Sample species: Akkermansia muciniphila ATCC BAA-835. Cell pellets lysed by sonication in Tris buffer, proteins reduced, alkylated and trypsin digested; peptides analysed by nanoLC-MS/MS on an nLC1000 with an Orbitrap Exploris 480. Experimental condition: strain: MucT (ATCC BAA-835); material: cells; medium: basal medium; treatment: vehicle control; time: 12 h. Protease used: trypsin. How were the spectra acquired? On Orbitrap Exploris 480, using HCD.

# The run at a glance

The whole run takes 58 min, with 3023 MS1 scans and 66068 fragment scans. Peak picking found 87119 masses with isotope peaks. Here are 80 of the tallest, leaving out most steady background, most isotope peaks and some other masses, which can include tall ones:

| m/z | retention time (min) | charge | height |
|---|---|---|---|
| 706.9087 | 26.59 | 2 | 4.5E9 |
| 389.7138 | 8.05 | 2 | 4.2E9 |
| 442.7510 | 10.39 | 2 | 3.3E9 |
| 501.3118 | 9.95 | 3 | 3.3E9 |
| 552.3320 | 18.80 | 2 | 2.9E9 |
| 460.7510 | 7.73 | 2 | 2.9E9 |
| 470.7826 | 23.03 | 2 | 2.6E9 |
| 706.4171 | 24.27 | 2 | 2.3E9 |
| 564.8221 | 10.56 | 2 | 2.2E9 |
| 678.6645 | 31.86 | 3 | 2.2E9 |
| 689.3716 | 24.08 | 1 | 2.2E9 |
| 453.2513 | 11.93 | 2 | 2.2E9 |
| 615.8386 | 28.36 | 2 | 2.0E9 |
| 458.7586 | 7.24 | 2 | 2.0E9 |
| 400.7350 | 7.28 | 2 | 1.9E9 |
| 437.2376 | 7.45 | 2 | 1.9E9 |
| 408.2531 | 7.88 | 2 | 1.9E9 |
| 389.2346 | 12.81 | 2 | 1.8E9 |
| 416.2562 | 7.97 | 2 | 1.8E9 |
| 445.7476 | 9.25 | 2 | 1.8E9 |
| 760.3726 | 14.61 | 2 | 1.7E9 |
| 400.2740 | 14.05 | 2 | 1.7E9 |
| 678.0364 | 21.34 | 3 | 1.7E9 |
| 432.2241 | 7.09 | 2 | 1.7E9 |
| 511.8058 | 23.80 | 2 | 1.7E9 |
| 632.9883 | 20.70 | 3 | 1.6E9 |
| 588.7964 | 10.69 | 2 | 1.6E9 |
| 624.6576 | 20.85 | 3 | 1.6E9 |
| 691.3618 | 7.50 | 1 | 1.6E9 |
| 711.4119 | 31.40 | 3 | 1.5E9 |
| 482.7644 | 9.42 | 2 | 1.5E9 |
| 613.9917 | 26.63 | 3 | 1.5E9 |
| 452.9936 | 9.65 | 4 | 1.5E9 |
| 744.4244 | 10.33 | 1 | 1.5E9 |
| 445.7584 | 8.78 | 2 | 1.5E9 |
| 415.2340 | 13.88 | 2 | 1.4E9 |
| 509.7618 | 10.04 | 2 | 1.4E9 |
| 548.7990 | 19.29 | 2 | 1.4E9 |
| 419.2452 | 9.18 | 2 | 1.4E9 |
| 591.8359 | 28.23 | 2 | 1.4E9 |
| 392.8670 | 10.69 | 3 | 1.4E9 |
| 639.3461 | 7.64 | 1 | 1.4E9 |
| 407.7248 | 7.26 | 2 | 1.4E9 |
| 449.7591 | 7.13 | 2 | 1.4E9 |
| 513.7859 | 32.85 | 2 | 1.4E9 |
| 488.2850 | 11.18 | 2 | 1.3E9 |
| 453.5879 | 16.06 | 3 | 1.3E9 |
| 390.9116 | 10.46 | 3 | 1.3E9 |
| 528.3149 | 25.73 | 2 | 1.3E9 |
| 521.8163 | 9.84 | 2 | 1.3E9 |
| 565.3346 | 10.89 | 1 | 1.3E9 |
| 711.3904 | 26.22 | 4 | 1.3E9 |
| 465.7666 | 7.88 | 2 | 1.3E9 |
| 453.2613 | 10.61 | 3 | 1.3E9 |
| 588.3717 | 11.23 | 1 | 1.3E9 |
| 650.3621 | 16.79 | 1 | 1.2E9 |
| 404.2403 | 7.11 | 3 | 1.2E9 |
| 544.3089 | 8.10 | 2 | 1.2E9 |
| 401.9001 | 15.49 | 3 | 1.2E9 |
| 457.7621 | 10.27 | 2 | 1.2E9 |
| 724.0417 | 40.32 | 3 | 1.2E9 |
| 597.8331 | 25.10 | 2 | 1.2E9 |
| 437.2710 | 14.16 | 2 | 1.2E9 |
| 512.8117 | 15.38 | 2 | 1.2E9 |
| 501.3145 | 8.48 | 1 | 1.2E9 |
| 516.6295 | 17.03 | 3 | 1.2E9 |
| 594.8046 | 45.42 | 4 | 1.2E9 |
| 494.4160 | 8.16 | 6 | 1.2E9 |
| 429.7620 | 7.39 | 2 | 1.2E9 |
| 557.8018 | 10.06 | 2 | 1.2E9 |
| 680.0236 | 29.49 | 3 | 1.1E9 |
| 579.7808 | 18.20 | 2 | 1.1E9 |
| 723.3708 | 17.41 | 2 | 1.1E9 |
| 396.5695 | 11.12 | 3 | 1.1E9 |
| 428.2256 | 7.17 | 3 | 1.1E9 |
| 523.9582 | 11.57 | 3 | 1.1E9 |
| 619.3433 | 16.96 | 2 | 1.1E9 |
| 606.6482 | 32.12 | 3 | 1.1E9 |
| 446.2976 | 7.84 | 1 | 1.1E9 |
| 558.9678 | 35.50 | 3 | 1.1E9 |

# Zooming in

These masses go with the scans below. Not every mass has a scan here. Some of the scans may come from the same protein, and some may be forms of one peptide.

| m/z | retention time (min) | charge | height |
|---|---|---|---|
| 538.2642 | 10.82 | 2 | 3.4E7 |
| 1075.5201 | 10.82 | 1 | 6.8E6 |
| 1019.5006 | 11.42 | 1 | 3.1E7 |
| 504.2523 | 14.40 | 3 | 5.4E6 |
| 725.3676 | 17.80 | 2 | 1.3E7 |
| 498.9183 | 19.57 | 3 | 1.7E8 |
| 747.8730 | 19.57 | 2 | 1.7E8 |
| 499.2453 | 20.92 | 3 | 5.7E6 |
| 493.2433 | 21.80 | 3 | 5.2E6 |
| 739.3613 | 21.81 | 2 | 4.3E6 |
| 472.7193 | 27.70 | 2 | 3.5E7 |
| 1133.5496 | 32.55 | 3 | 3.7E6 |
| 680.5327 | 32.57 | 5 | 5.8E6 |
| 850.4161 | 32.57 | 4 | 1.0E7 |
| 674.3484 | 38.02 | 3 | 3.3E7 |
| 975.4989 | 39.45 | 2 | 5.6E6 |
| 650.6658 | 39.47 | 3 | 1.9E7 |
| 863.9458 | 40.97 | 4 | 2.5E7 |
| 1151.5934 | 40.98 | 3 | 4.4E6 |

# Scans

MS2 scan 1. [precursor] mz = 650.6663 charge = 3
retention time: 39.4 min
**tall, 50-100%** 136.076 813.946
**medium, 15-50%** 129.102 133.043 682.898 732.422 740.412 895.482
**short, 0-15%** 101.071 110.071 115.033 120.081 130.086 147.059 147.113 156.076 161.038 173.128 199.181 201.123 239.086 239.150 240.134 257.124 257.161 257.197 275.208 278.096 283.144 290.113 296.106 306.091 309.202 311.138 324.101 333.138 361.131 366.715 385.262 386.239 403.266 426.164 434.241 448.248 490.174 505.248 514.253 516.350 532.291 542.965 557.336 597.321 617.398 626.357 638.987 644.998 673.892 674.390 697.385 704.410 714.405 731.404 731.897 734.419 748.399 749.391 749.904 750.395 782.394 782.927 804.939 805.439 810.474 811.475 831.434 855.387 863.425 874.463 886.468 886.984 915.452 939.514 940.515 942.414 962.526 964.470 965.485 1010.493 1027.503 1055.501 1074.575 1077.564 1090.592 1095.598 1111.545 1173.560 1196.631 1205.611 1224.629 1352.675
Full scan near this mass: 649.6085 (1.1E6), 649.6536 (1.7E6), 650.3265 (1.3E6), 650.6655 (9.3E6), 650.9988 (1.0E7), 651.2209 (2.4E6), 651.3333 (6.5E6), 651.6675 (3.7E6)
What each peak is: Imm-Q = 101.07 | Imm-F = 120.08 | y1-H2O = 129.10 | y1-NH3 = 130.09 | a2 = 133.04 | Imm-Y = 136.08 | y1 = 147.11 | b2 = 161.04 | int(SI-CO) = 173.13 | int(SI) = 201.12 | int(QK) = 257.16 | y2-H2O = 257.20 | y2 = 275.21 | int(YF-CO) = 283.14 | a3 = 296.11 | b3-H2O = 306.09 | y5 2+ = 309.20 | int(YF) = 311.14 | b3 = 324.10 | y6 2+ = 366.72 | y3-NH3 = 386.24 | y3 = 403.27 | int(YFD) = 426.16 | y7 2+ = 448.25 | y4 = 516.35 | int(FDLR) = 532.29 | y13 3+ = 542.97 | y14 3+ = 597.32 | y5 = 617.40 | y10 2+ = 626.36 | y11-H2O 2+ = 673.89 | y11-NH3 2+ = 674.39 | y11 2+ = 682.90 | y12-H2O 2+ = 731.40 | y12-NH3 2+ = 731.90 | y6 = 732.42 | y12 2+ = 740.41 | y13-H2O 2+ = 804.94 | y13-NH3 2+ = 805.44 | y13 2+ = 813.95 | b7 = 855.39 | y14-H2O 2+ = 886.47 | y7 = 895.48 | b8 = 942.41 | a9 = 1027.50 | b9 = 1055.50 | y9 = 1095.60
Peptide call: GCYFDLRSIYDTIQKK
P(correct): 99%
Alternatives: none close

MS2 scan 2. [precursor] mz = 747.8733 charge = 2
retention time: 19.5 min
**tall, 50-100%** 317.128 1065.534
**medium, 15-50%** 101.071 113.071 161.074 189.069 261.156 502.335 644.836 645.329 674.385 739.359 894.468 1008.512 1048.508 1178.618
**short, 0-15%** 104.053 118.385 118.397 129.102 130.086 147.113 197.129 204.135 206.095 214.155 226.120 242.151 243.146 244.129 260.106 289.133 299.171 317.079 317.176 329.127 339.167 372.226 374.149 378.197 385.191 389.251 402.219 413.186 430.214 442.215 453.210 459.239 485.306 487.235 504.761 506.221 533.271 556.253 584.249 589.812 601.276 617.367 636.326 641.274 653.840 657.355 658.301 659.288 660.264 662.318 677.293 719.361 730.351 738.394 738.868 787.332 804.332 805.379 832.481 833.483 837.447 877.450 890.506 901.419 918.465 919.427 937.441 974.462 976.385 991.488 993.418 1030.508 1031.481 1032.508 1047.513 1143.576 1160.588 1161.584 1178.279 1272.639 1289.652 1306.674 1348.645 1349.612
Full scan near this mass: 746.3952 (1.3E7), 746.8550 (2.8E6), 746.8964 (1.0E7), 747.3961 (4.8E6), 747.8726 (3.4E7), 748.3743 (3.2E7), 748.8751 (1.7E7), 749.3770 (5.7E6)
What each peak is: Imm-Q = 101.07 | Imm-M = 104.05 | y1-H2O = 129.10 | y1-NH3 = 130.09 | y1 = 147.11 | a2 = 161.07 | b2 = 189.07 | int(QL-CO) = 214.16 | int(QL) = 242.15 | y2-H2O = 243.15 | y2-NH3 = 244.13 | int(MQ) = 260.11 | y2 = 261.16 | a3 = 289.13 | int(QLG) = 299.17 | b3 = 317.13 | y3-NH3 = 372.23 | y3 = 389.25 | a4 = 402.22 | b4-NH3 = 413.19 | b4 = 430.21 | a5 = 459.24 | y4-NH3 = 485.31 | b5 = 487.24 | y4 = 502.34 | y9 2+ = 504.76 | y10 2+ = 533.27 | b6-NH3 = 584.25 | y11 2+ = 589.81 | b6 = 601.28 | y5 = 617.37 | b7-NH3 = 641.27 | y12-H2O 2+ = 644.84 | y12-NH3 2+ = 645.33 | y12 2+ = 653.84 | y6-NH3 = 657.36 | b7 = 658.30 | y6 = 674.39 | y13 2+ = 719.36 | precursor-H2O 2+ = 738.87 | precursor-NH3 2+ = 739.36 | b8-NH3 = 804.33 | y7 = 837.45 | y8-NH3 = 877.45 | y8 = 894.47 | b10-NH3 = 976.39 | y9-NH3 = 991.49 | b10 = 993.42 | y9 = 1008.51 | y10-H2O = 1047.51 | y10-NH3 = 1048.51 | y10 = 1065.53 | y11-NH3 = 1161.58 | y11 = 1178.62 | y12-NH3 = 1289.65 | y12 = 1306.67
Peptide call: GMQLGNGYGDLKNK
P(correct): 99%
Alternatives: none close

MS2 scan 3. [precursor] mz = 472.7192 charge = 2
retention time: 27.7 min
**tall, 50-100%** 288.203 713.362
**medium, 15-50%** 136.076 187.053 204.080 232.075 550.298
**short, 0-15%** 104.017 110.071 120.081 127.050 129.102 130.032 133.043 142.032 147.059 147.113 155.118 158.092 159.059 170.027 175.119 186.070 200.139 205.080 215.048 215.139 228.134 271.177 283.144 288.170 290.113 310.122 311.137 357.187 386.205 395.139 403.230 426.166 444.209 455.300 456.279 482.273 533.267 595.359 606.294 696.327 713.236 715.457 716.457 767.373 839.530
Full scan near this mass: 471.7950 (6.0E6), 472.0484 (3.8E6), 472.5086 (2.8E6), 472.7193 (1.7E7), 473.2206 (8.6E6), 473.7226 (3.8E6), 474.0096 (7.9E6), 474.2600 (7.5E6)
What each peak is: Imm-F = 120.08 | Imm-Y = 136.08 | y1-NH3 = 158.09 | y1 = 175.12 | a2 = 204.08 | b2 = 232.08 | y2-NH3 = 271.18 | int(YF-CO) = 283.14 | y2 = 288.20 | int(YF) = 311.14 | y5 2+ = 357.19 | y3-NH3 = 386.21 | b3 = 395.14 | y3 = 403.23 | int(YFD) = 426.17 | y6 2+ = 444.21 | y4-NH3 = 533.27 | y4 = 550.30 | y5 = 713.36
Peptide call: GC[Propionamide]YFDLR
P(correct): 90%
Alternatives: none close

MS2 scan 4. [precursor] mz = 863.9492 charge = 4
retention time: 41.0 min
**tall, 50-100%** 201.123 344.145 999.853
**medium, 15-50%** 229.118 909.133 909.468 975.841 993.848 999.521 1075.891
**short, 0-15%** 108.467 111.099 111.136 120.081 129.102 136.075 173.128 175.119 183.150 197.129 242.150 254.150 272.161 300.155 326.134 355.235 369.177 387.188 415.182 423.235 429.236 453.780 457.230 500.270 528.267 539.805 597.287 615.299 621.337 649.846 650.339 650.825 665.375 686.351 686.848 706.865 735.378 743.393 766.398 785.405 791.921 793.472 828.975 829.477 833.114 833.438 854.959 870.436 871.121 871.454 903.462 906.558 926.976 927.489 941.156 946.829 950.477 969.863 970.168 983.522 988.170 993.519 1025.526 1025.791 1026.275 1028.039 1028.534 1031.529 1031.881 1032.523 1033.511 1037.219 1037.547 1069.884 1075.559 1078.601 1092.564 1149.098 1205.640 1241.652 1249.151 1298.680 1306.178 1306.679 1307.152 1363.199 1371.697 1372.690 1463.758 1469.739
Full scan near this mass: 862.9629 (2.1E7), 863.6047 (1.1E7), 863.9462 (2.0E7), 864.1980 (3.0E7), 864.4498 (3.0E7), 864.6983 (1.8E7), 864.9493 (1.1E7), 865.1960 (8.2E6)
What each peak is: Imm-F = 120.08 | Imm-Y = 136.08 | y1 = 175.12 | a2 = 201.12 | b2 = 229.12 | int(QL) = 242.15 | int(IAS-H2O) = 254.15 | int(IAS) = 272.16 | int(DIA) = 300.16 | b3-H2O = 326.13 | b3 = 344.15 | int(DIAS) = 387.19 | y3 = 423.24 | a4 = 429.24 | y7 2+ = 453.78 | b4 = 457.23 | a5 = 500.27 | b5 = 528.27 | y9 2+ = 539.81 | b6-H2O = 597.29 | b6 = 615.30 | y10 2+ = 621.34 | y11 2+ = 649.85 | y5 = 665.38 | y12 2+ = 706.87 | y13 2+ = 735.38 | y20 3+ = 766.40 | y14 2+ = 791.92 | y6 = 793.47 | y22 3+ = 833.11 | y23 3+ = 871.12 | y23 3+ isotope = 871.45 | y7 = 906.56 | y24 3+ = 909.13 | y24 3+ isotope = 909.47 | b17-H2O 2+ = 926.98 | y25 3+ = 946.83 | y26 3+ = 975.84 | y27 3+ = 999.52 | y27 3+ isotope = 999.85 | y18 2+ = 1028.04 | y18 2+ isotope = 1028.53 | y28 3+ = 1037.22 | y28 3+ isotope = 1037.55 | y29 3+ = 1075.56 | y29 3+ isotope = 1075.89 | y9 = 1078.60 | y19 2+ = 1092.56 | y20 2+ = 1149.10 | y21 2+ = 1205.64 | y22 2+ = 1249.15 | y11 = 1298.68 | y23 2+ = 1306.18 | y23 2+ isotope = 1306.68 | y24 2+ = 1363.20 | y13 = 1469.74
Peptide call: DIDIASLNNSLIERGMQLGNGYGDLKNKTFR
P(correct): 99%
Alternatives: none close

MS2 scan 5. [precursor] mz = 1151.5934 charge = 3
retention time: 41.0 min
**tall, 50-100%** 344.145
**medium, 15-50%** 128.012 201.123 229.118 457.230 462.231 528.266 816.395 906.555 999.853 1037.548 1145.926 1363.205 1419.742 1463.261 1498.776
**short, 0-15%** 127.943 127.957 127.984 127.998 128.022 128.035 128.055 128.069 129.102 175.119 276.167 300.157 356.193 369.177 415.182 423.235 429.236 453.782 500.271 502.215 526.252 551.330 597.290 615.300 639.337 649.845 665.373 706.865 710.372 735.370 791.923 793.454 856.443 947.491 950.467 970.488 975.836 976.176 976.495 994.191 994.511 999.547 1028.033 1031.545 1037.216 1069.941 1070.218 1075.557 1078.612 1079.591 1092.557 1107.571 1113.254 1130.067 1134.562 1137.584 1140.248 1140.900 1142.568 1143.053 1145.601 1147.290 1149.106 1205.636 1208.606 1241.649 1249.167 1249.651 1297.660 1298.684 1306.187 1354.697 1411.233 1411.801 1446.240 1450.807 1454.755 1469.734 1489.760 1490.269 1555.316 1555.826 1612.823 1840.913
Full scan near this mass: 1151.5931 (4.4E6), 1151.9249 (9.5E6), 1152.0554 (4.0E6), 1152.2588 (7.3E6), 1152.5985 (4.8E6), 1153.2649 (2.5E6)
Same neutral mass as scan 4, at another charge and at about the same time. Recurring here: that scan's y19 2+, y20 2+, y21 2+, y22 2+, y23 2+, y24 2+, y28 3+ and y29 3+.
What each peak is: y1 = 175.12 | a2 = 201.12 | b2 = 229.12 | y4 2+ = 276.17 | int(DIA) = 300.16 | b3 = 344.15 | y3 = 423.24 | a4 = 429.24 | y7 2+ = 453.78 | b4 = 457.23 | a5 = 500.27 | b5 = 528.27 | y4 = 551.33 | b6-H2O = 597.29 | b6 = 615.30 | y11 2+ = 649.85 | y5 = 665.37 | y12 2+ = 706.87 | b7-H2O = 710.37 | y13 2+ = 735.37 | y14 2+ = 791.92 | y6 = 793.45 | y7 = 906.56 | y18 2+ = 1028.03 | y28 3+ = 1037.22 | y28 3+ isotope = 1037.55 | y29 3+ = 1075.56 | y9 = 1078.61 | y19 2+ = 1092.56 | y30 3+ = 1113.25 | precursor-H2O 3+ = 1145.60 | precursor-NH3 3+ = 1145.93 | y20 2+ = 1149.11 | y21 2+ = 1205.64 | y10 = 1241.65 | y22 2+ = 1249.17 | y23-NH3 2+ = 1297.66 | y11 = 1298.68 | y23 2+ = 1306.19 | y24-NH3 2+ = 1354.70 | y24 2+ = 1363.21 | y25-NH3 2+ = 1411.23 | y25 2+ = 1419.74 | y26-NH3 2+ = 1454.76 | y26 2+ = 1463.26 | y13 = 1469.73 | y27-H2O 2+ = 1489.76 | y27-NH3 2+ = 1490.27 | y27 2+ = 1498.78 | y28 2+ = 1555.32 | y28 2+ isotope = 1555.83 | y29 2+ = 1612.82
Peptide call: DIDIASLNNSLIERGMQLGNGYGDLKNKTFR
P(correct): 99%
Alternatives: none close

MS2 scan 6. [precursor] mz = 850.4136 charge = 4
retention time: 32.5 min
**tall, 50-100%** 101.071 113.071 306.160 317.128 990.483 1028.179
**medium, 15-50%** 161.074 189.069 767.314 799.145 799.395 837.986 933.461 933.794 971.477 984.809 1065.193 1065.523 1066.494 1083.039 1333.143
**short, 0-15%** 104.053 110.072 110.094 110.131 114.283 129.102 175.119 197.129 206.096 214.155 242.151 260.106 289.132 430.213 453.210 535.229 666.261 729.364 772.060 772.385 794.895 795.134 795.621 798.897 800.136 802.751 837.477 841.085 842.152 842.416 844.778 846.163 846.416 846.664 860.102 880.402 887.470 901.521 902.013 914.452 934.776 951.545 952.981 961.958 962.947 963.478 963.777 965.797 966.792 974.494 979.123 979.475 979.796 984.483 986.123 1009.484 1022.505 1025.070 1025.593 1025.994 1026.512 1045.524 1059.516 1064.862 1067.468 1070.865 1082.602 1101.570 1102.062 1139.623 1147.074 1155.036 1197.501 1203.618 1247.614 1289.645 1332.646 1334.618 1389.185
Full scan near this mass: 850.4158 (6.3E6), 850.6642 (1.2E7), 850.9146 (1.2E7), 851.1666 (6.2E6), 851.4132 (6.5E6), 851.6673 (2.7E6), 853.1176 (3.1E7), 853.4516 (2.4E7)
Relative to scan 2, this peptide measures about 1903.89 Da heavier. The peaks in common include that scan's b2, b3 and b4.
What each peak is: Imm-Q = 101.07 | Imm-M = 104.05 | Imm-H = 110.07 | a2 = 161.07 | y1 = 175.12 | b2 = 189.07 | int(QL-CO) = 214.16 | int(QL) = 242.15 | int(MQ) = 260.11 | a3 = 289.13 | y2 = 306.16 | b3 = 317.13 | b4 = 430.21 | y4 = 535.23 | y5 = 666.26 | y6 = 767.31 | y20 3+ = 802.75 | y21 3+ = 841.09 | precursor-NH3 4+ = 846.16 | precursor-NH3 4+ isotope = 846.42 | precursor-NH3 4+ 2nd isotope = 846.66 | y22 3+ = 860.10 | y7 = 880.40 | y23 3+ = 914.45 | y24 3+ = 933.46 | y24 3+ isotope = 933.79 | y16 2+ = 961.96 | y25 3+ = 971.48 | y26 3+ = 990.48 | y17 2+ = 1025.99 | y27 3+ = 1028.18 | y28 3+ = 1070.87 | y18 2+ = 1083.04 | b20 2+ = 1101.57 | b20 2+ isotope = 1102.06 | y19 2+ = 1147.07 | y10 = 1197.50 | y20 2+ = 1203.62 | y22 2+ = 1289.65
Peptide call: GMQLGNGYGDLKNKTFRIAHMGELTMNDMR
P(correct): 99%
Alternatives: none close

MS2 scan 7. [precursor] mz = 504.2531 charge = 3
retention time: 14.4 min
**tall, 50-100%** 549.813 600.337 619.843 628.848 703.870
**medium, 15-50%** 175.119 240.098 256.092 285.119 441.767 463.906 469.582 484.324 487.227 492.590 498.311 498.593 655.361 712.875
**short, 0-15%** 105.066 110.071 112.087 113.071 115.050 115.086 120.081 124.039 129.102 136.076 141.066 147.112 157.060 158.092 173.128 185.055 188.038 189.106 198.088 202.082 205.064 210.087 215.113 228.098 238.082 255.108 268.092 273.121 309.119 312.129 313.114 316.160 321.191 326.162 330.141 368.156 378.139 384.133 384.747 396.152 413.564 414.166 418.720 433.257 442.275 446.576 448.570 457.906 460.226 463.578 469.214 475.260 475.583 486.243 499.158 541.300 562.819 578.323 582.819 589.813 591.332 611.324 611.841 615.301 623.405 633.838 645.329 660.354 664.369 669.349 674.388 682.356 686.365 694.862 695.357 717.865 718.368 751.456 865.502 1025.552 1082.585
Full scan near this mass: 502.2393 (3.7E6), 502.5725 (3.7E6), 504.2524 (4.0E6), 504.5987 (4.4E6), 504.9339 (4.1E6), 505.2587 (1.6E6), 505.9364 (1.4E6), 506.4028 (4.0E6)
Compared with scan 2, the neutral mass is about 16.01 Da heavier. Recurring here: scan 2's y1, y6 and y11 2+.
What each peak is: y1-H2O = 129.10 | Imm-Y = 136.08 | b2-CH4SO = 141.07 | y1 = 147.11 | b2 = 205.06 | y4-H2O = 484.32 | y11 2+ = 589.81 | y5-NH3 = 600.34 | y12-NH3 2+ = 645.33 | y6 = 674.39
Peptide call: GM[Oxidation]QLGNGYGDLKNK
P(correct): 75%
Alternatives: none close

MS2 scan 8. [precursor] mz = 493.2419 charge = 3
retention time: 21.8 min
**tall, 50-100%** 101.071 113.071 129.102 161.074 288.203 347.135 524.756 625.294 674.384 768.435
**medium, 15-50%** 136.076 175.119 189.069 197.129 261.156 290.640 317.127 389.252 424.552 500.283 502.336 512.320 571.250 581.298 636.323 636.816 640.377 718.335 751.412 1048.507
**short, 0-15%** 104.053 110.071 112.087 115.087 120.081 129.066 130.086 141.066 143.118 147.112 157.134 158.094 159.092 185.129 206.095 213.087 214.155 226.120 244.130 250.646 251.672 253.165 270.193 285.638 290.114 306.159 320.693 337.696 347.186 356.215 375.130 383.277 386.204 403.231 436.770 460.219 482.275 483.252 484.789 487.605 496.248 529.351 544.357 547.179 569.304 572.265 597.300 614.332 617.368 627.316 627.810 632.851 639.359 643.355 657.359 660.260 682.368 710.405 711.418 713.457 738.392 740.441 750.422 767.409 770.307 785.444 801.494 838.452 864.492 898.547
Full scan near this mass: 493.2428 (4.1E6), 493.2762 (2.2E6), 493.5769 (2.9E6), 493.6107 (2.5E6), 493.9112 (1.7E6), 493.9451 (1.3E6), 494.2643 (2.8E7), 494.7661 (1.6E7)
Against scan 2, the neutral mass is about 17.03 Da lighter. Recurring here: that scan's b2, b3, y1, y2, y3, y4, y5 and y6. Moved by the same mass, divided by the ion's charge: scan 2's y9 2+ to 496.25, y10 to 1048.51, y10 2+ to 524.76, y11 2+ to 581.30.
What each peak is: Imm-Q = 101.07 | Imm-M = 104.05 | y1-H2O = 129.10 | y1-NH3 = 130.09 | Imm-Y = 136.08 | y1 = 147.11 | a2 = 161.07 | b2 = 189.07 | y2-NH3 = 244.13 | y4 2+ = 251.67 | y2 = 261.16 | b3 = 317.13 | y6 2+ = 337.70 | int(GN[Ammonia-loss]GY) = 375.13 | y3 = 389.25 | y9 2+ = 496.25 | y4 = 502.34 | y10 2+ = 524.76 | y11 2+ = 581.30 | y5 = 617.37 | y12-H2O 2+ = 636.32 | y12-NH3 2+ = 636.82 | y6-NH3 = 657.36 | y6 = 674.38 | y10 = 1048.51
Peptide call: GMQLGN[Ammonia-loss]GYGDLKNK
P(correct): 70%
Alternatives: none close

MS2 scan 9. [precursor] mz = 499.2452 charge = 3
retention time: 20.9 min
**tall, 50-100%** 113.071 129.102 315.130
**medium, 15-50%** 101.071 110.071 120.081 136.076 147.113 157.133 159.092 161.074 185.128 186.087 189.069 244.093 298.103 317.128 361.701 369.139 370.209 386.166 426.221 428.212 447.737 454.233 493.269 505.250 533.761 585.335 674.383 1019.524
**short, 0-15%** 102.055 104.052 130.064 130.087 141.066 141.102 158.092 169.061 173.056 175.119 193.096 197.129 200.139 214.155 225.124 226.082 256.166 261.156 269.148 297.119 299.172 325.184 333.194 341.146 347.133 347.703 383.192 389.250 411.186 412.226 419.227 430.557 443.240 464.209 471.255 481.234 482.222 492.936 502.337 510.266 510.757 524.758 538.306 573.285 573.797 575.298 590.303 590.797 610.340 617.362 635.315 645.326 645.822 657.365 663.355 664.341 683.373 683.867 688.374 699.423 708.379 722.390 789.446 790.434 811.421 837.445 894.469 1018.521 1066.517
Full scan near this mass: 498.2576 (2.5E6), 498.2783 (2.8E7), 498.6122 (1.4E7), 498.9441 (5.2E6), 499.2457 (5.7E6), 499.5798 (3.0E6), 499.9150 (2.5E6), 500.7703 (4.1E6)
Against scan 2, this peptide measures about 0.98 Da heavier. Recurring here: that scan's y1, y2, y3, y4, y5, y6, y7 and y8. Moved by the same mass, divided by the ion's charge: that scan's y9 2+ to 505.25, y10 to 1066.52, y10 2+ to 533.76, y11 2+ to 590.30.
What each peak is: Imm-Q = 101.07 | Imm-M = 104.05 | y1-H2O = 129.10 | y1-NH3 = 130.09 | Imm-Y = 136.08 | y1 = 147.11 | a2 = 161.07 | b2 = 189.07 | y2 = 261.16 | int(QLG) = 299.17 | b3 = 317.13 | y3 = 389.25 | y7 2+ = 419.23 | y8 2+ = 447.74 | int(DLKN) = 471.26 | y4 = 502.34 | y9 2+ = 505.25 | y10-H2O 2+ = 524.76 | y10 2+ = 533.76 | y11 2+ = 590.30 | y5 = 617.36 | y12-H2O 2+ = 645.33 | y12-NH3 2+ = 645.82 | y6 = 674.38 | y7 = 837.45 | y8 = 894.47 | y10 = 1066.52
Peptide call: GMQLGN[Deamidated]GYGDLKNK
P(correct): 99%
Alternatives: none close

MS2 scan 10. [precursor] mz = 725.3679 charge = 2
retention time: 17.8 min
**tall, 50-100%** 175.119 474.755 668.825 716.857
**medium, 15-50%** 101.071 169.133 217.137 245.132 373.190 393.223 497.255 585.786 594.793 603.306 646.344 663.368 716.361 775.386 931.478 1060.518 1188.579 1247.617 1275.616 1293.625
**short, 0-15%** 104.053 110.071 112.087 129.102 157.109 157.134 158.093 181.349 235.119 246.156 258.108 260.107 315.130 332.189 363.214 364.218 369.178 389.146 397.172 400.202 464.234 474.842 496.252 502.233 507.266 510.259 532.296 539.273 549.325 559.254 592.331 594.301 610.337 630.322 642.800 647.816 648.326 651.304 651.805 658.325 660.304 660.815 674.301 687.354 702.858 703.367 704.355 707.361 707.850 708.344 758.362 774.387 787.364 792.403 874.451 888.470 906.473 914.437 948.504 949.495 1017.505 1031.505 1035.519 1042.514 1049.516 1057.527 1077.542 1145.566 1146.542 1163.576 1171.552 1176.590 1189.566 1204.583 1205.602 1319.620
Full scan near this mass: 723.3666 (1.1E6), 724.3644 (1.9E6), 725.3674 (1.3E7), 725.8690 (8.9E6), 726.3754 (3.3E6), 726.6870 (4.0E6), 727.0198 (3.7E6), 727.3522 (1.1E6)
What each peak is: Imm-Q = 101.07 | Imm-M = 104.05 | Imm-R-NH3 = 112.09 | y1-H2O = 157.11 | y1-NH3 = 158.09 | y1 = 175.12 | a2 = 217.14 | b2 = 245.13 | y2 = 246.16 | int(QE) = 258.11 | int(MQ) = 260.11 | int(QEG) = 315.13 | b3 = 373.19 | y3 = 393.22 | y8 2+ = 474.76 | b4 = 502.23 | y4-NH3 = 532.30 | y9 2+ = 539.27 | y4 = 549.33 | b5 = 559.25 | y10-H2O 2+ = 594.30 | y10-NH3 2+ = 594.79 | y10 2+ = 603.31 | y5-NH3 = 646.34 | b6 = 658.33 | y5 = 663.37 | y11 2+ = 668.83 | precursor-H2O 2+ = 716.36 | precursor-NH3 2+ = 716.86 | y6-NH3 = 775.39 | b7 = 787.36 | y6 = 792.40 | y7-NH3 = 874.45 | y8-NH3 = 931.48 | y8 = 948.50 | y9-NH3 = 1060.52 | y9 = 1077.54 | a10 = 1176.59 | y10-NH3 = 1188.58 | b10 = 1204.58 | y10 = 1205.60 | a11 = 1247.62 | b11 = 1275.62 | y11-NH3 = 1319.62
Peptide call: IMQEGVENRFAR
P(correct): 99%
Alternatives: none close

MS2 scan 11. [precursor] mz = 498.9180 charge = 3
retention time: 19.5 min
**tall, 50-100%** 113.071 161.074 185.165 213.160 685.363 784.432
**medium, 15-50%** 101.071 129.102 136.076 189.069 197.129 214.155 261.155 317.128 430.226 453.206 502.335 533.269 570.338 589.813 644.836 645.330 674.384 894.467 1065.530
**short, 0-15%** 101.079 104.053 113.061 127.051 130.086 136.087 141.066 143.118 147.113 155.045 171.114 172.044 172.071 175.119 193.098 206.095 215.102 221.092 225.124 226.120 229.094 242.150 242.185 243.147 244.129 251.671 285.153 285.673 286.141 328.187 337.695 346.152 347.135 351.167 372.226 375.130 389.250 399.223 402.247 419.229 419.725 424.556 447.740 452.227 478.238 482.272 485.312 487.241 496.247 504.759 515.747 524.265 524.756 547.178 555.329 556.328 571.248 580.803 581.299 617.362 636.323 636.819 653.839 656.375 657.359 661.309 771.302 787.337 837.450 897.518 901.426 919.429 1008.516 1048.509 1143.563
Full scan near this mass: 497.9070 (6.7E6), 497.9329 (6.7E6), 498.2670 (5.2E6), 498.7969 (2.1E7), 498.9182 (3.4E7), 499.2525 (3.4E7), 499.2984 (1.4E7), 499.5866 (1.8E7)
The same neutral mass as scan 2, at another charge and at about the same time. Shared peaks include that scan's y7, y8, y9, y9 2+, y10, y10 2+, y11 2+ and y12 2+.
What each peak is: Imm-Q = 101.07 | Imm-M = 104.05 | y1-H2O = 129.10 | y1-NH3 = 130.09 | Imm-Y = 136.08 | int(LG-CO) = 143.12 | y1 = 147.11 | a2 = 161.07 | int(LG) = 171.11 | int(GN) = 172.07 | b2 = 189.07 | int(GY-CO) = 193.10 | int(QL-CO) = 214.16 | int(GY) = 221.09 | int(GNG) = 229.09 | int(QL) = 242.15 | int(LK) = 242.19 | y2-H2O = 243.15 | y2-NH3 = 244.13 | y4 2+ = 251.67 | y2 = 261.16 | int(LGN) = 285.15 | int(GDL) = 286.14 | b3 = 317.13 | y6 2+ = 337.70 | y3-NH3 = 372.23 | y3 = 389.25 | y7 2+ = 419.23 | y8 2+ = 447.74 | y4-NH3 = 485.31 | y9-NH3 2+ = 496.25 | y4 = 502.34 | y9 2+ = 504.76 | y10-H2O 2+ = 524.27 | y10-NH3 2+ = 524.76 | y10 2+ = 533.27 | y11-H2O 2+ = 580.80 | y11-NH3 2+ = 581.30 | y11 2+ = 589.81 | y5 = 617.36 | y12-H2O 2+ = 644.84 | y12-NH3 2+ = 645.33 | y12 2+ = 653.84 | y6-H2O = 656.38 | y6-NH3 = 657.36 | y6 = 674.38 | y7 = 837.45 | y8 = 894.47 | y9 = 1008.52 | y10-NH3 = 1048.51 | y10 = 1065.53
Peptide call: GMQLGNGYGDLKNK
P(correct): 99%
Alternatives: none close
Looks chimeric with: VLVDAPGVAR, charge 2, m/z 498.80; its peaks: y1 = 175.12 | b2 = 213.16 | y4 = 402.25 | y6 = 570.34 | y7 = 685.36 | y8 = 784.43 | y9 = 897.52

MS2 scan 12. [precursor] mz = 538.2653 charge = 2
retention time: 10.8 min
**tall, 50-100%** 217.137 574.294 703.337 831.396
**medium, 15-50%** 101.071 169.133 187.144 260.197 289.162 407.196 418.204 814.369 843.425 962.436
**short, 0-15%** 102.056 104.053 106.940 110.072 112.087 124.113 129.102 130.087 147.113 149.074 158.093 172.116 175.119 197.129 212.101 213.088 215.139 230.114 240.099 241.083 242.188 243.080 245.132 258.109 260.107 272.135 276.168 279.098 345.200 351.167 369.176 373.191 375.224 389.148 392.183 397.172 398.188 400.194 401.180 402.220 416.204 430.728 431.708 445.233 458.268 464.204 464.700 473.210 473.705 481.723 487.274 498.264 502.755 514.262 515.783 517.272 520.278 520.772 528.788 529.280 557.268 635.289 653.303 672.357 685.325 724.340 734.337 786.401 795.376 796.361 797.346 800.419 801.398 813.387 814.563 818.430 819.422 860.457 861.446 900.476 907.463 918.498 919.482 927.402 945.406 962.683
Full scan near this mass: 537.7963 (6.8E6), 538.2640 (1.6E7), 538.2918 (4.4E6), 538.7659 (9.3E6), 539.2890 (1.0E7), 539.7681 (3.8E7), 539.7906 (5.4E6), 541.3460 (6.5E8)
Relative to scan 10, the neutral mass is about 374.21 Da lighter. Shared peaks include that scan's b2, b3 and y1. Moved by the same mass: scan 10's y5 to 289.16 (y2 here), y6 to 418.20 (y3 here), y8 to 574.29 (y5 here), y9 to 703.34 (y6 here), y10 to 831.40 (y7 here).
What each peak is: Imm-Q = 101.07 | Imm-E = 102.06 | Imm-M = 104.05 | Imm-R-NH3 = 112.09 | y1-NH3 = 158.09 | y1 = 175.12 | a2 = 217.14 | int(QE-CO) = 230.11 | int(QE-H2O) = 240.10 | b2 = 245.13 | int(QE) = 258.11 | int(MQ) = 260.11 | y2-NH3 = 272.14 | y2 = 289.16 | b3 = 373.19 | int(MQE) = 389.15 | y3-H2O = 400.19 | y3-NH3 = 401.18 | y7-H2O 2+ = 407.20 | y7 2+ = 416.20 | y3 = 418.20 | y8-NH3 2+ = 473.21 | y8 2+ = 481.72 | y4 = 517.27 | y5-NH3 = 557.27 | y5 = 574.29 | y6-H2O = 685.33 | y6 = 703.34 | y7-H2O = 813.39 | y7-NH3 = 814.37 | y7 = 831.40 | y8-NH3 = 945.41 | y8 = 962.44
Peptide call: IMQEGVENR
P(correct): 99%
Alternatives: none close

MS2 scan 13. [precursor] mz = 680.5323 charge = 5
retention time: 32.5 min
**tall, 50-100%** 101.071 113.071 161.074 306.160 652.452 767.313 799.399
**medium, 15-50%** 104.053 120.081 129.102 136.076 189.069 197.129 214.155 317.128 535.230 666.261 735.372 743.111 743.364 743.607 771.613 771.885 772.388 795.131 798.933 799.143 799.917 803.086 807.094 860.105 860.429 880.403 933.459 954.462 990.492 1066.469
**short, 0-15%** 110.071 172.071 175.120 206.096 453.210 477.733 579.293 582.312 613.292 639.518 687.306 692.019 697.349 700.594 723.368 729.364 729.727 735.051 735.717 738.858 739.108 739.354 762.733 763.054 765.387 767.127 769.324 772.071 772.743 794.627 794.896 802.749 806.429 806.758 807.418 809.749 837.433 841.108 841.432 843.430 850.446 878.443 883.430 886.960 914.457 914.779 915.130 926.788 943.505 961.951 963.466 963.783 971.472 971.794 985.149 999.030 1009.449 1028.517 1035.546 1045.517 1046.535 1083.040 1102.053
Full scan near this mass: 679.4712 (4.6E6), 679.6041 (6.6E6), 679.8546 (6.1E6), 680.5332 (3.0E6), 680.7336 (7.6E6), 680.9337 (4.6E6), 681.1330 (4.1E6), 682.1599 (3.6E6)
Same neutral mass as scan 6, in a different charge state and at about the same time. Recurring here: that scan's y16 2+, y18 2+, y20 3+, y22 3+, y23 3+, y24 3+, y25 3+ and y26 3+.
What each peak is: Imm-Q = 101.07 | Imm-M = 104.05 | Imm-H = 110.07 | Imm-F = 120.08 | Imm-Y = 136.08 | a2 = 161.07 | y1 = 175.12 | b2 = 189.07 | y2 = 306.16 | b3 = 317.13 | y4 = 535.23 | y5 = 666.26 | b14 2+ = 738.86 | b14 2+ isotope = 739.35 | y6 = 767.31 | y20 3+ = 802.75 | y20 3+ isotope = 803.09 | y22 3+ = 860.11 | y7 = 880.40 | y23 3+ = 914.46 | y24 3+ = 933.46 | y16 2+ = 961.95 | y25 3+ = 971.47 | y26 3+ = 990.49 | y8 = 1009.45 | y9 = 1066.47 | y18 2+ = 1083.04
Peptide call: GMQLGNGYGDLKNKTFRIAHMGELTMNDMR
P(correct): 99%
Alternatives: none close

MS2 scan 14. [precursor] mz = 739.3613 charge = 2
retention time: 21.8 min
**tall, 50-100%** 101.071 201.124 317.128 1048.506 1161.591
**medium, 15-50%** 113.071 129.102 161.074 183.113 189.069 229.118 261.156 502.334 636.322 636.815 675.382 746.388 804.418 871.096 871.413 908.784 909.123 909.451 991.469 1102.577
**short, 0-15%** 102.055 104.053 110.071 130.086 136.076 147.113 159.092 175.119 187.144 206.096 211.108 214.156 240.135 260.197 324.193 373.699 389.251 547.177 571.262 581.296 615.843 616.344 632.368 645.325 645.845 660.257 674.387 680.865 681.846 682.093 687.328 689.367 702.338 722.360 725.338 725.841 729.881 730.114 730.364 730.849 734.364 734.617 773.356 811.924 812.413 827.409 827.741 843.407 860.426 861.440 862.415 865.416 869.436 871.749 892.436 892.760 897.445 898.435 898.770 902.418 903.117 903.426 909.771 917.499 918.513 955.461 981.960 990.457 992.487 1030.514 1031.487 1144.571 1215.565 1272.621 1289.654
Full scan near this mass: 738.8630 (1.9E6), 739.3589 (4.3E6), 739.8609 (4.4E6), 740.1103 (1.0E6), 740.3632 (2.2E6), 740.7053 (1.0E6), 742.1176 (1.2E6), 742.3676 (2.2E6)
Against scan 2, the neutral mass is about 17.02 Da lighter. Shared peaks include that scan's b2, b3, y1, y2, y3, y4 and y6. Moved by the same mass, divided by the ion's charge: scan 2's y10 to 1048.51, y11 to 1161.59, y11 2+ to 581.30, y12 to 1289.65, y12 2+ to 645.33.
What each peak is: Imm-Q = 101.07 | Imm-M = 104.05 | y1-H2O = 129.10 | y1-NH3 = 130.09 | Imm-Y = 136.08 | y1 = 147.11 | a2 = 161.07 | b2 = 189.07 | y2 = 261.16 | b3 = 317.13 | y3 = 389.25 | y4 = 502.33 | y11 2+ = 581.30 | y12-H2O 2+ = 636.32 | y12-NH3 2+ = 636.82 | y12 2+ = 645.33 | y6 = 674.39 | y13-NH3 2+ = 702.34 | precursor-NH3 2+ = 730.85 | y10-NH3 = 1031.49 | y10 = 1048.51 | y11-NH3 = 1144.57 | y11 = 1161.59 | y12-NH3 = 1272.62 | y12 = 1289.65
Peptide call: GMQLGN[Ammonia-loss]GYGDLKNK
P(correct): 70%
Alternatives: none close

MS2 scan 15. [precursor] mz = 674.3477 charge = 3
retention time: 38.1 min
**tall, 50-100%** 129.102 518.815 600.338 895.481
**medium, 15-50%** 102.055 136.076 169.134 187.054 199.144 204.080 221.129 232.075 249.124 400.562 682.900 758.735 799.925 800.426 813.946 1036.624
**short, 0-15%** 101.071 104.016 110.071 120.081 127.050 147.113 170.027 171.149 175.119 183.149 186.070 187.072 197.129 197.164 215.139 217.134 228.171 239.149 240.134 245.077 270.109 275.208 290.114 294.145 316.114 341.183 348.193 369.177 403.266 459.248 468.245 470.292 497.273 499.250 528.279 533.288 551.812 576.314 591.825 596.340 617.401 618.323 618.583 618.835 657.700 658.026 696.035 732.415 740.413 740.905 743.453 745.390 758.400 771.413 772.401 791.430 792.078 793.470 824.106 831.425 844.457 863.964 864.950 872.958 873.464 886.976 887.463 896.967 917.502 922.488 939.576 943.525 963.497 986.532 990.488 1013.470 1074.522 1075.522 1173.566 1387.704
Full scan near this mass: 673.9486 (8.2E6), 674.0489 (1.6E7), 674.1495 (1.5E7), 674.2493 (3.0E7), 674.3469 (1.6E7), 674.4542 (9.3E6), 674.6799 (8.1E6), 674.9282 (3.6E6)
Against scan 1, this peptide measures about 71.04 Da heavier. Shared peaks include that scan's y1, y2, y3, y5, y7, y11 2+, y12 2+ and y13 2+. Moved by the same mass: that scan's b2 to 232.08.
What each peak is: Imm-Q = 101.07 | Imm-F = 120.08 | y1-H2O = 129.10 | Imm-Y = 136.08 | y1 = 147.11 | a2 = 204.08 | b2 = 232.08 | y2 = 275.21 | y3 = 403.27 | y5 = 617.40 | y11 2+ = 682.90 | y12 2+ = 740.41 | y13 2+ = 813.95 | y7 = 895.48
Peptide call: GC[Propionamide]YFDLRSIYDTIQKK
P(correct): 75%
Alternatives: none close

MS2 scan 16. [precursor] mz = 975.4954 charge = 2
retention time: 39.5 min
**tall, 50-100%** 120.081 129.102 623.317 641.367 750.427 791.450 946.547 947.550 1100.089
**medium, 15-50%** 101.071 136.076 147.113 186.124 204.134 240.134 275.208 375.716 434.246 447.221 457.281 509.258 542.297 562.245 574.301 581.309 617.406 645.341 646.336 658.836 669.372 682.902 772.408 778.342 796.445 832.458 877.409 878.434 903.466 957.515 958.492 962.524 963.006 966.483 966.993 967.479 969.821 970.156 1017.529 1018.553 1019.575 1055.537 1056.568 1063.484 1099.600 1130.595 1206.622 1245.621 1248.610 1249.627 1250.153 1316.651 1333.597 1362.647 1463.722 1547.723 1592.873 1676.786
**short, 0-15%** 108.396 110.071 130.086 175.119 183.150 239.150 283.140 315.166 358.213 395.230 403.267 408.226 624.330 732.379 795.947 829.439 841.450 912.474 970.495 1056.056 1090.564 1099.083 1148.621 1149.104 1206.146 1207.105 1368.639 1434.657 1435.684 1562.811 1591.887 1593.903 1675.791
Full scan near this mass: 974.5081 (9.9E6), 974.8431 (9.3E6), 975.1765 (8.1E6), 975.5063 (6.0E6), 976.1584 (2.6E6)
The same neutral mass as scan 1, in a different charge state and at about the same time. Shared peaks include that scan's y1, y2, y3, y5 and y11 2+.
What each peak is: Imm-Q = 101.07 | Imm-F = 120.08 | y1-H2O = 129.10 | y1-NH3 = 130.09 | Imm-Y = 136.08 | y1 = 147.11 | y2 = 275.21 | y3 = 403.27 | y5 = 617.41 | y11 2+ = 682.90 | precursor-H2O 2+ = 966.48 | precursor-NH3 2+ = 966.99 | b11 = 1333.60 | b12 = 1434.66 | b13 = 1547.72 | b14 = 1675.79 | b14 isotope = 1676.79
Peptide call: GCYFDLRSIYDTIQKK
P(correct): 90%
Alternatives: none close

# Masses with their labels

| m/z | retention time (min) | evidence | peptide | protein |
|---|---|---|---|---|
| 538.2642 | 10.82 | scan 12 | IMQEGVENR | Alanine--glyoxylate transaminase (B2UQ05) |
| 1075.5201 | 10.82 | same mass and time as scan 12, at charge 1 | IMQEGVENR | Alanine--glyoxylate transaminase (B2UQ05) |
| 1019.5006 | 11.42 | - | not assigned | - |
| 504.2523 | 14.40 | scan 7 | GM[Oxidation]QLGNGYGDLKNK (uncertain) | Alanine--glyoxylate transaminase (B2UQ05), if the peptide is right |
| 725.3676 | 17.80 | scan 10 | IMQEGVENRFAR | Alanine--glyoxylate transaminase (B2UQ05) |
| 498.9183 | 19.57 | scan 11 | GMQLGNGYGDLKNK | Alanine--glyoxylate transaminase (B2UQ05) |
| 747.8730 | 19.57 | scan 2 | GMQLGNGYGDLKNK | Alanine--glyoxylate transaminase (B2UQ05) |
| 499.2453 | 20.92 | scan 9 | GMQLGN[Deamidated]GYGDLKNK | Alanine--glyoxylate transaminase (B2UQ05) |
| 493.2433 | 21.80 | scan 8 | GMQLGN[Ammonia-loss]GYGDLKNK (uncertain) | Alanine--glyoxylate transaminase (B2UQ05), if the peptide is right |
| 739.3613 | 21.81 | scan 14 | GMQLGN[Ammonia-loss]GYGDLKNK (uncertain) | Alanine--glyoxylate transaminase (B2UQ05), if the peptide is right |
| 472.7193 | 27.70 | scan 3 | GC[Propionamide]YFDLR | Alanine--glyoxylate transaminase (B2UQ05) |
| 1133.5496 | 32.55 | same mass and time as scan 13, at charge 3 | GMQLGNGYGDLKNKTFRIAHMGELTMNDMR | Alanine--glyoxylate transaminase (B2UQ05) |
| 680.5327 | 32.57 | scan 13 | GMQLGNGYGDLKNKTFRIAHMGELTMNDMR | Alanine--glyoxylate transaminase (B2UQ05) |
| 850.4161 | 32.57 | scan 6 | GMQLGNGYGDLKNKTFRIAHMGELTMNDMR | Alanine--glyoxylate transaminase (B2UQ05) |
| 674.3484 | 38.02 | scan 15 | GC[Propionamide]YFDLRSIYDTIQKK (uncertain) | Alanine--glyoxylate transaminase (B2UQ05), if the peptide is right |
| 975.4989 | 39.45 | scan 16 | GCYFDLRSIYDTIQKK | Alanine--glyoxylate transaminase (B2UQ05) |
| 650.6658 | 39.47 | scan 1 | GCYFDLRSIYDTIQKK | Alanine--glyoxylate transaminase (B2UQ05) |
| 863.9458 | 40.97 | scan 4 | DIDIASLNNSLIERGMQLGNGYGDLKNKTFR | Alanine--glyoxylate transaminase (B2UQ05) |
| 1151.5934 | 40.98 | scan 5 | DIDIASLNNSLIERGMQLGNGYGDLKNKTFR | Alanine--glyoxylate transaminase (B2UQ05) |

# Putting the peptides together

- Scans 1, 2, 3, 4, 5, 6, 9, 10, 11, 12, 13 and 16: 7 peptides of Alanine--glyoxylate transaminase (Amuc_0703, B2UQ05). These scans cover residues 215-230, 253-264 and 301-344 of its 357 residues. Scans 7, 8, 14 and 15 may belong here too.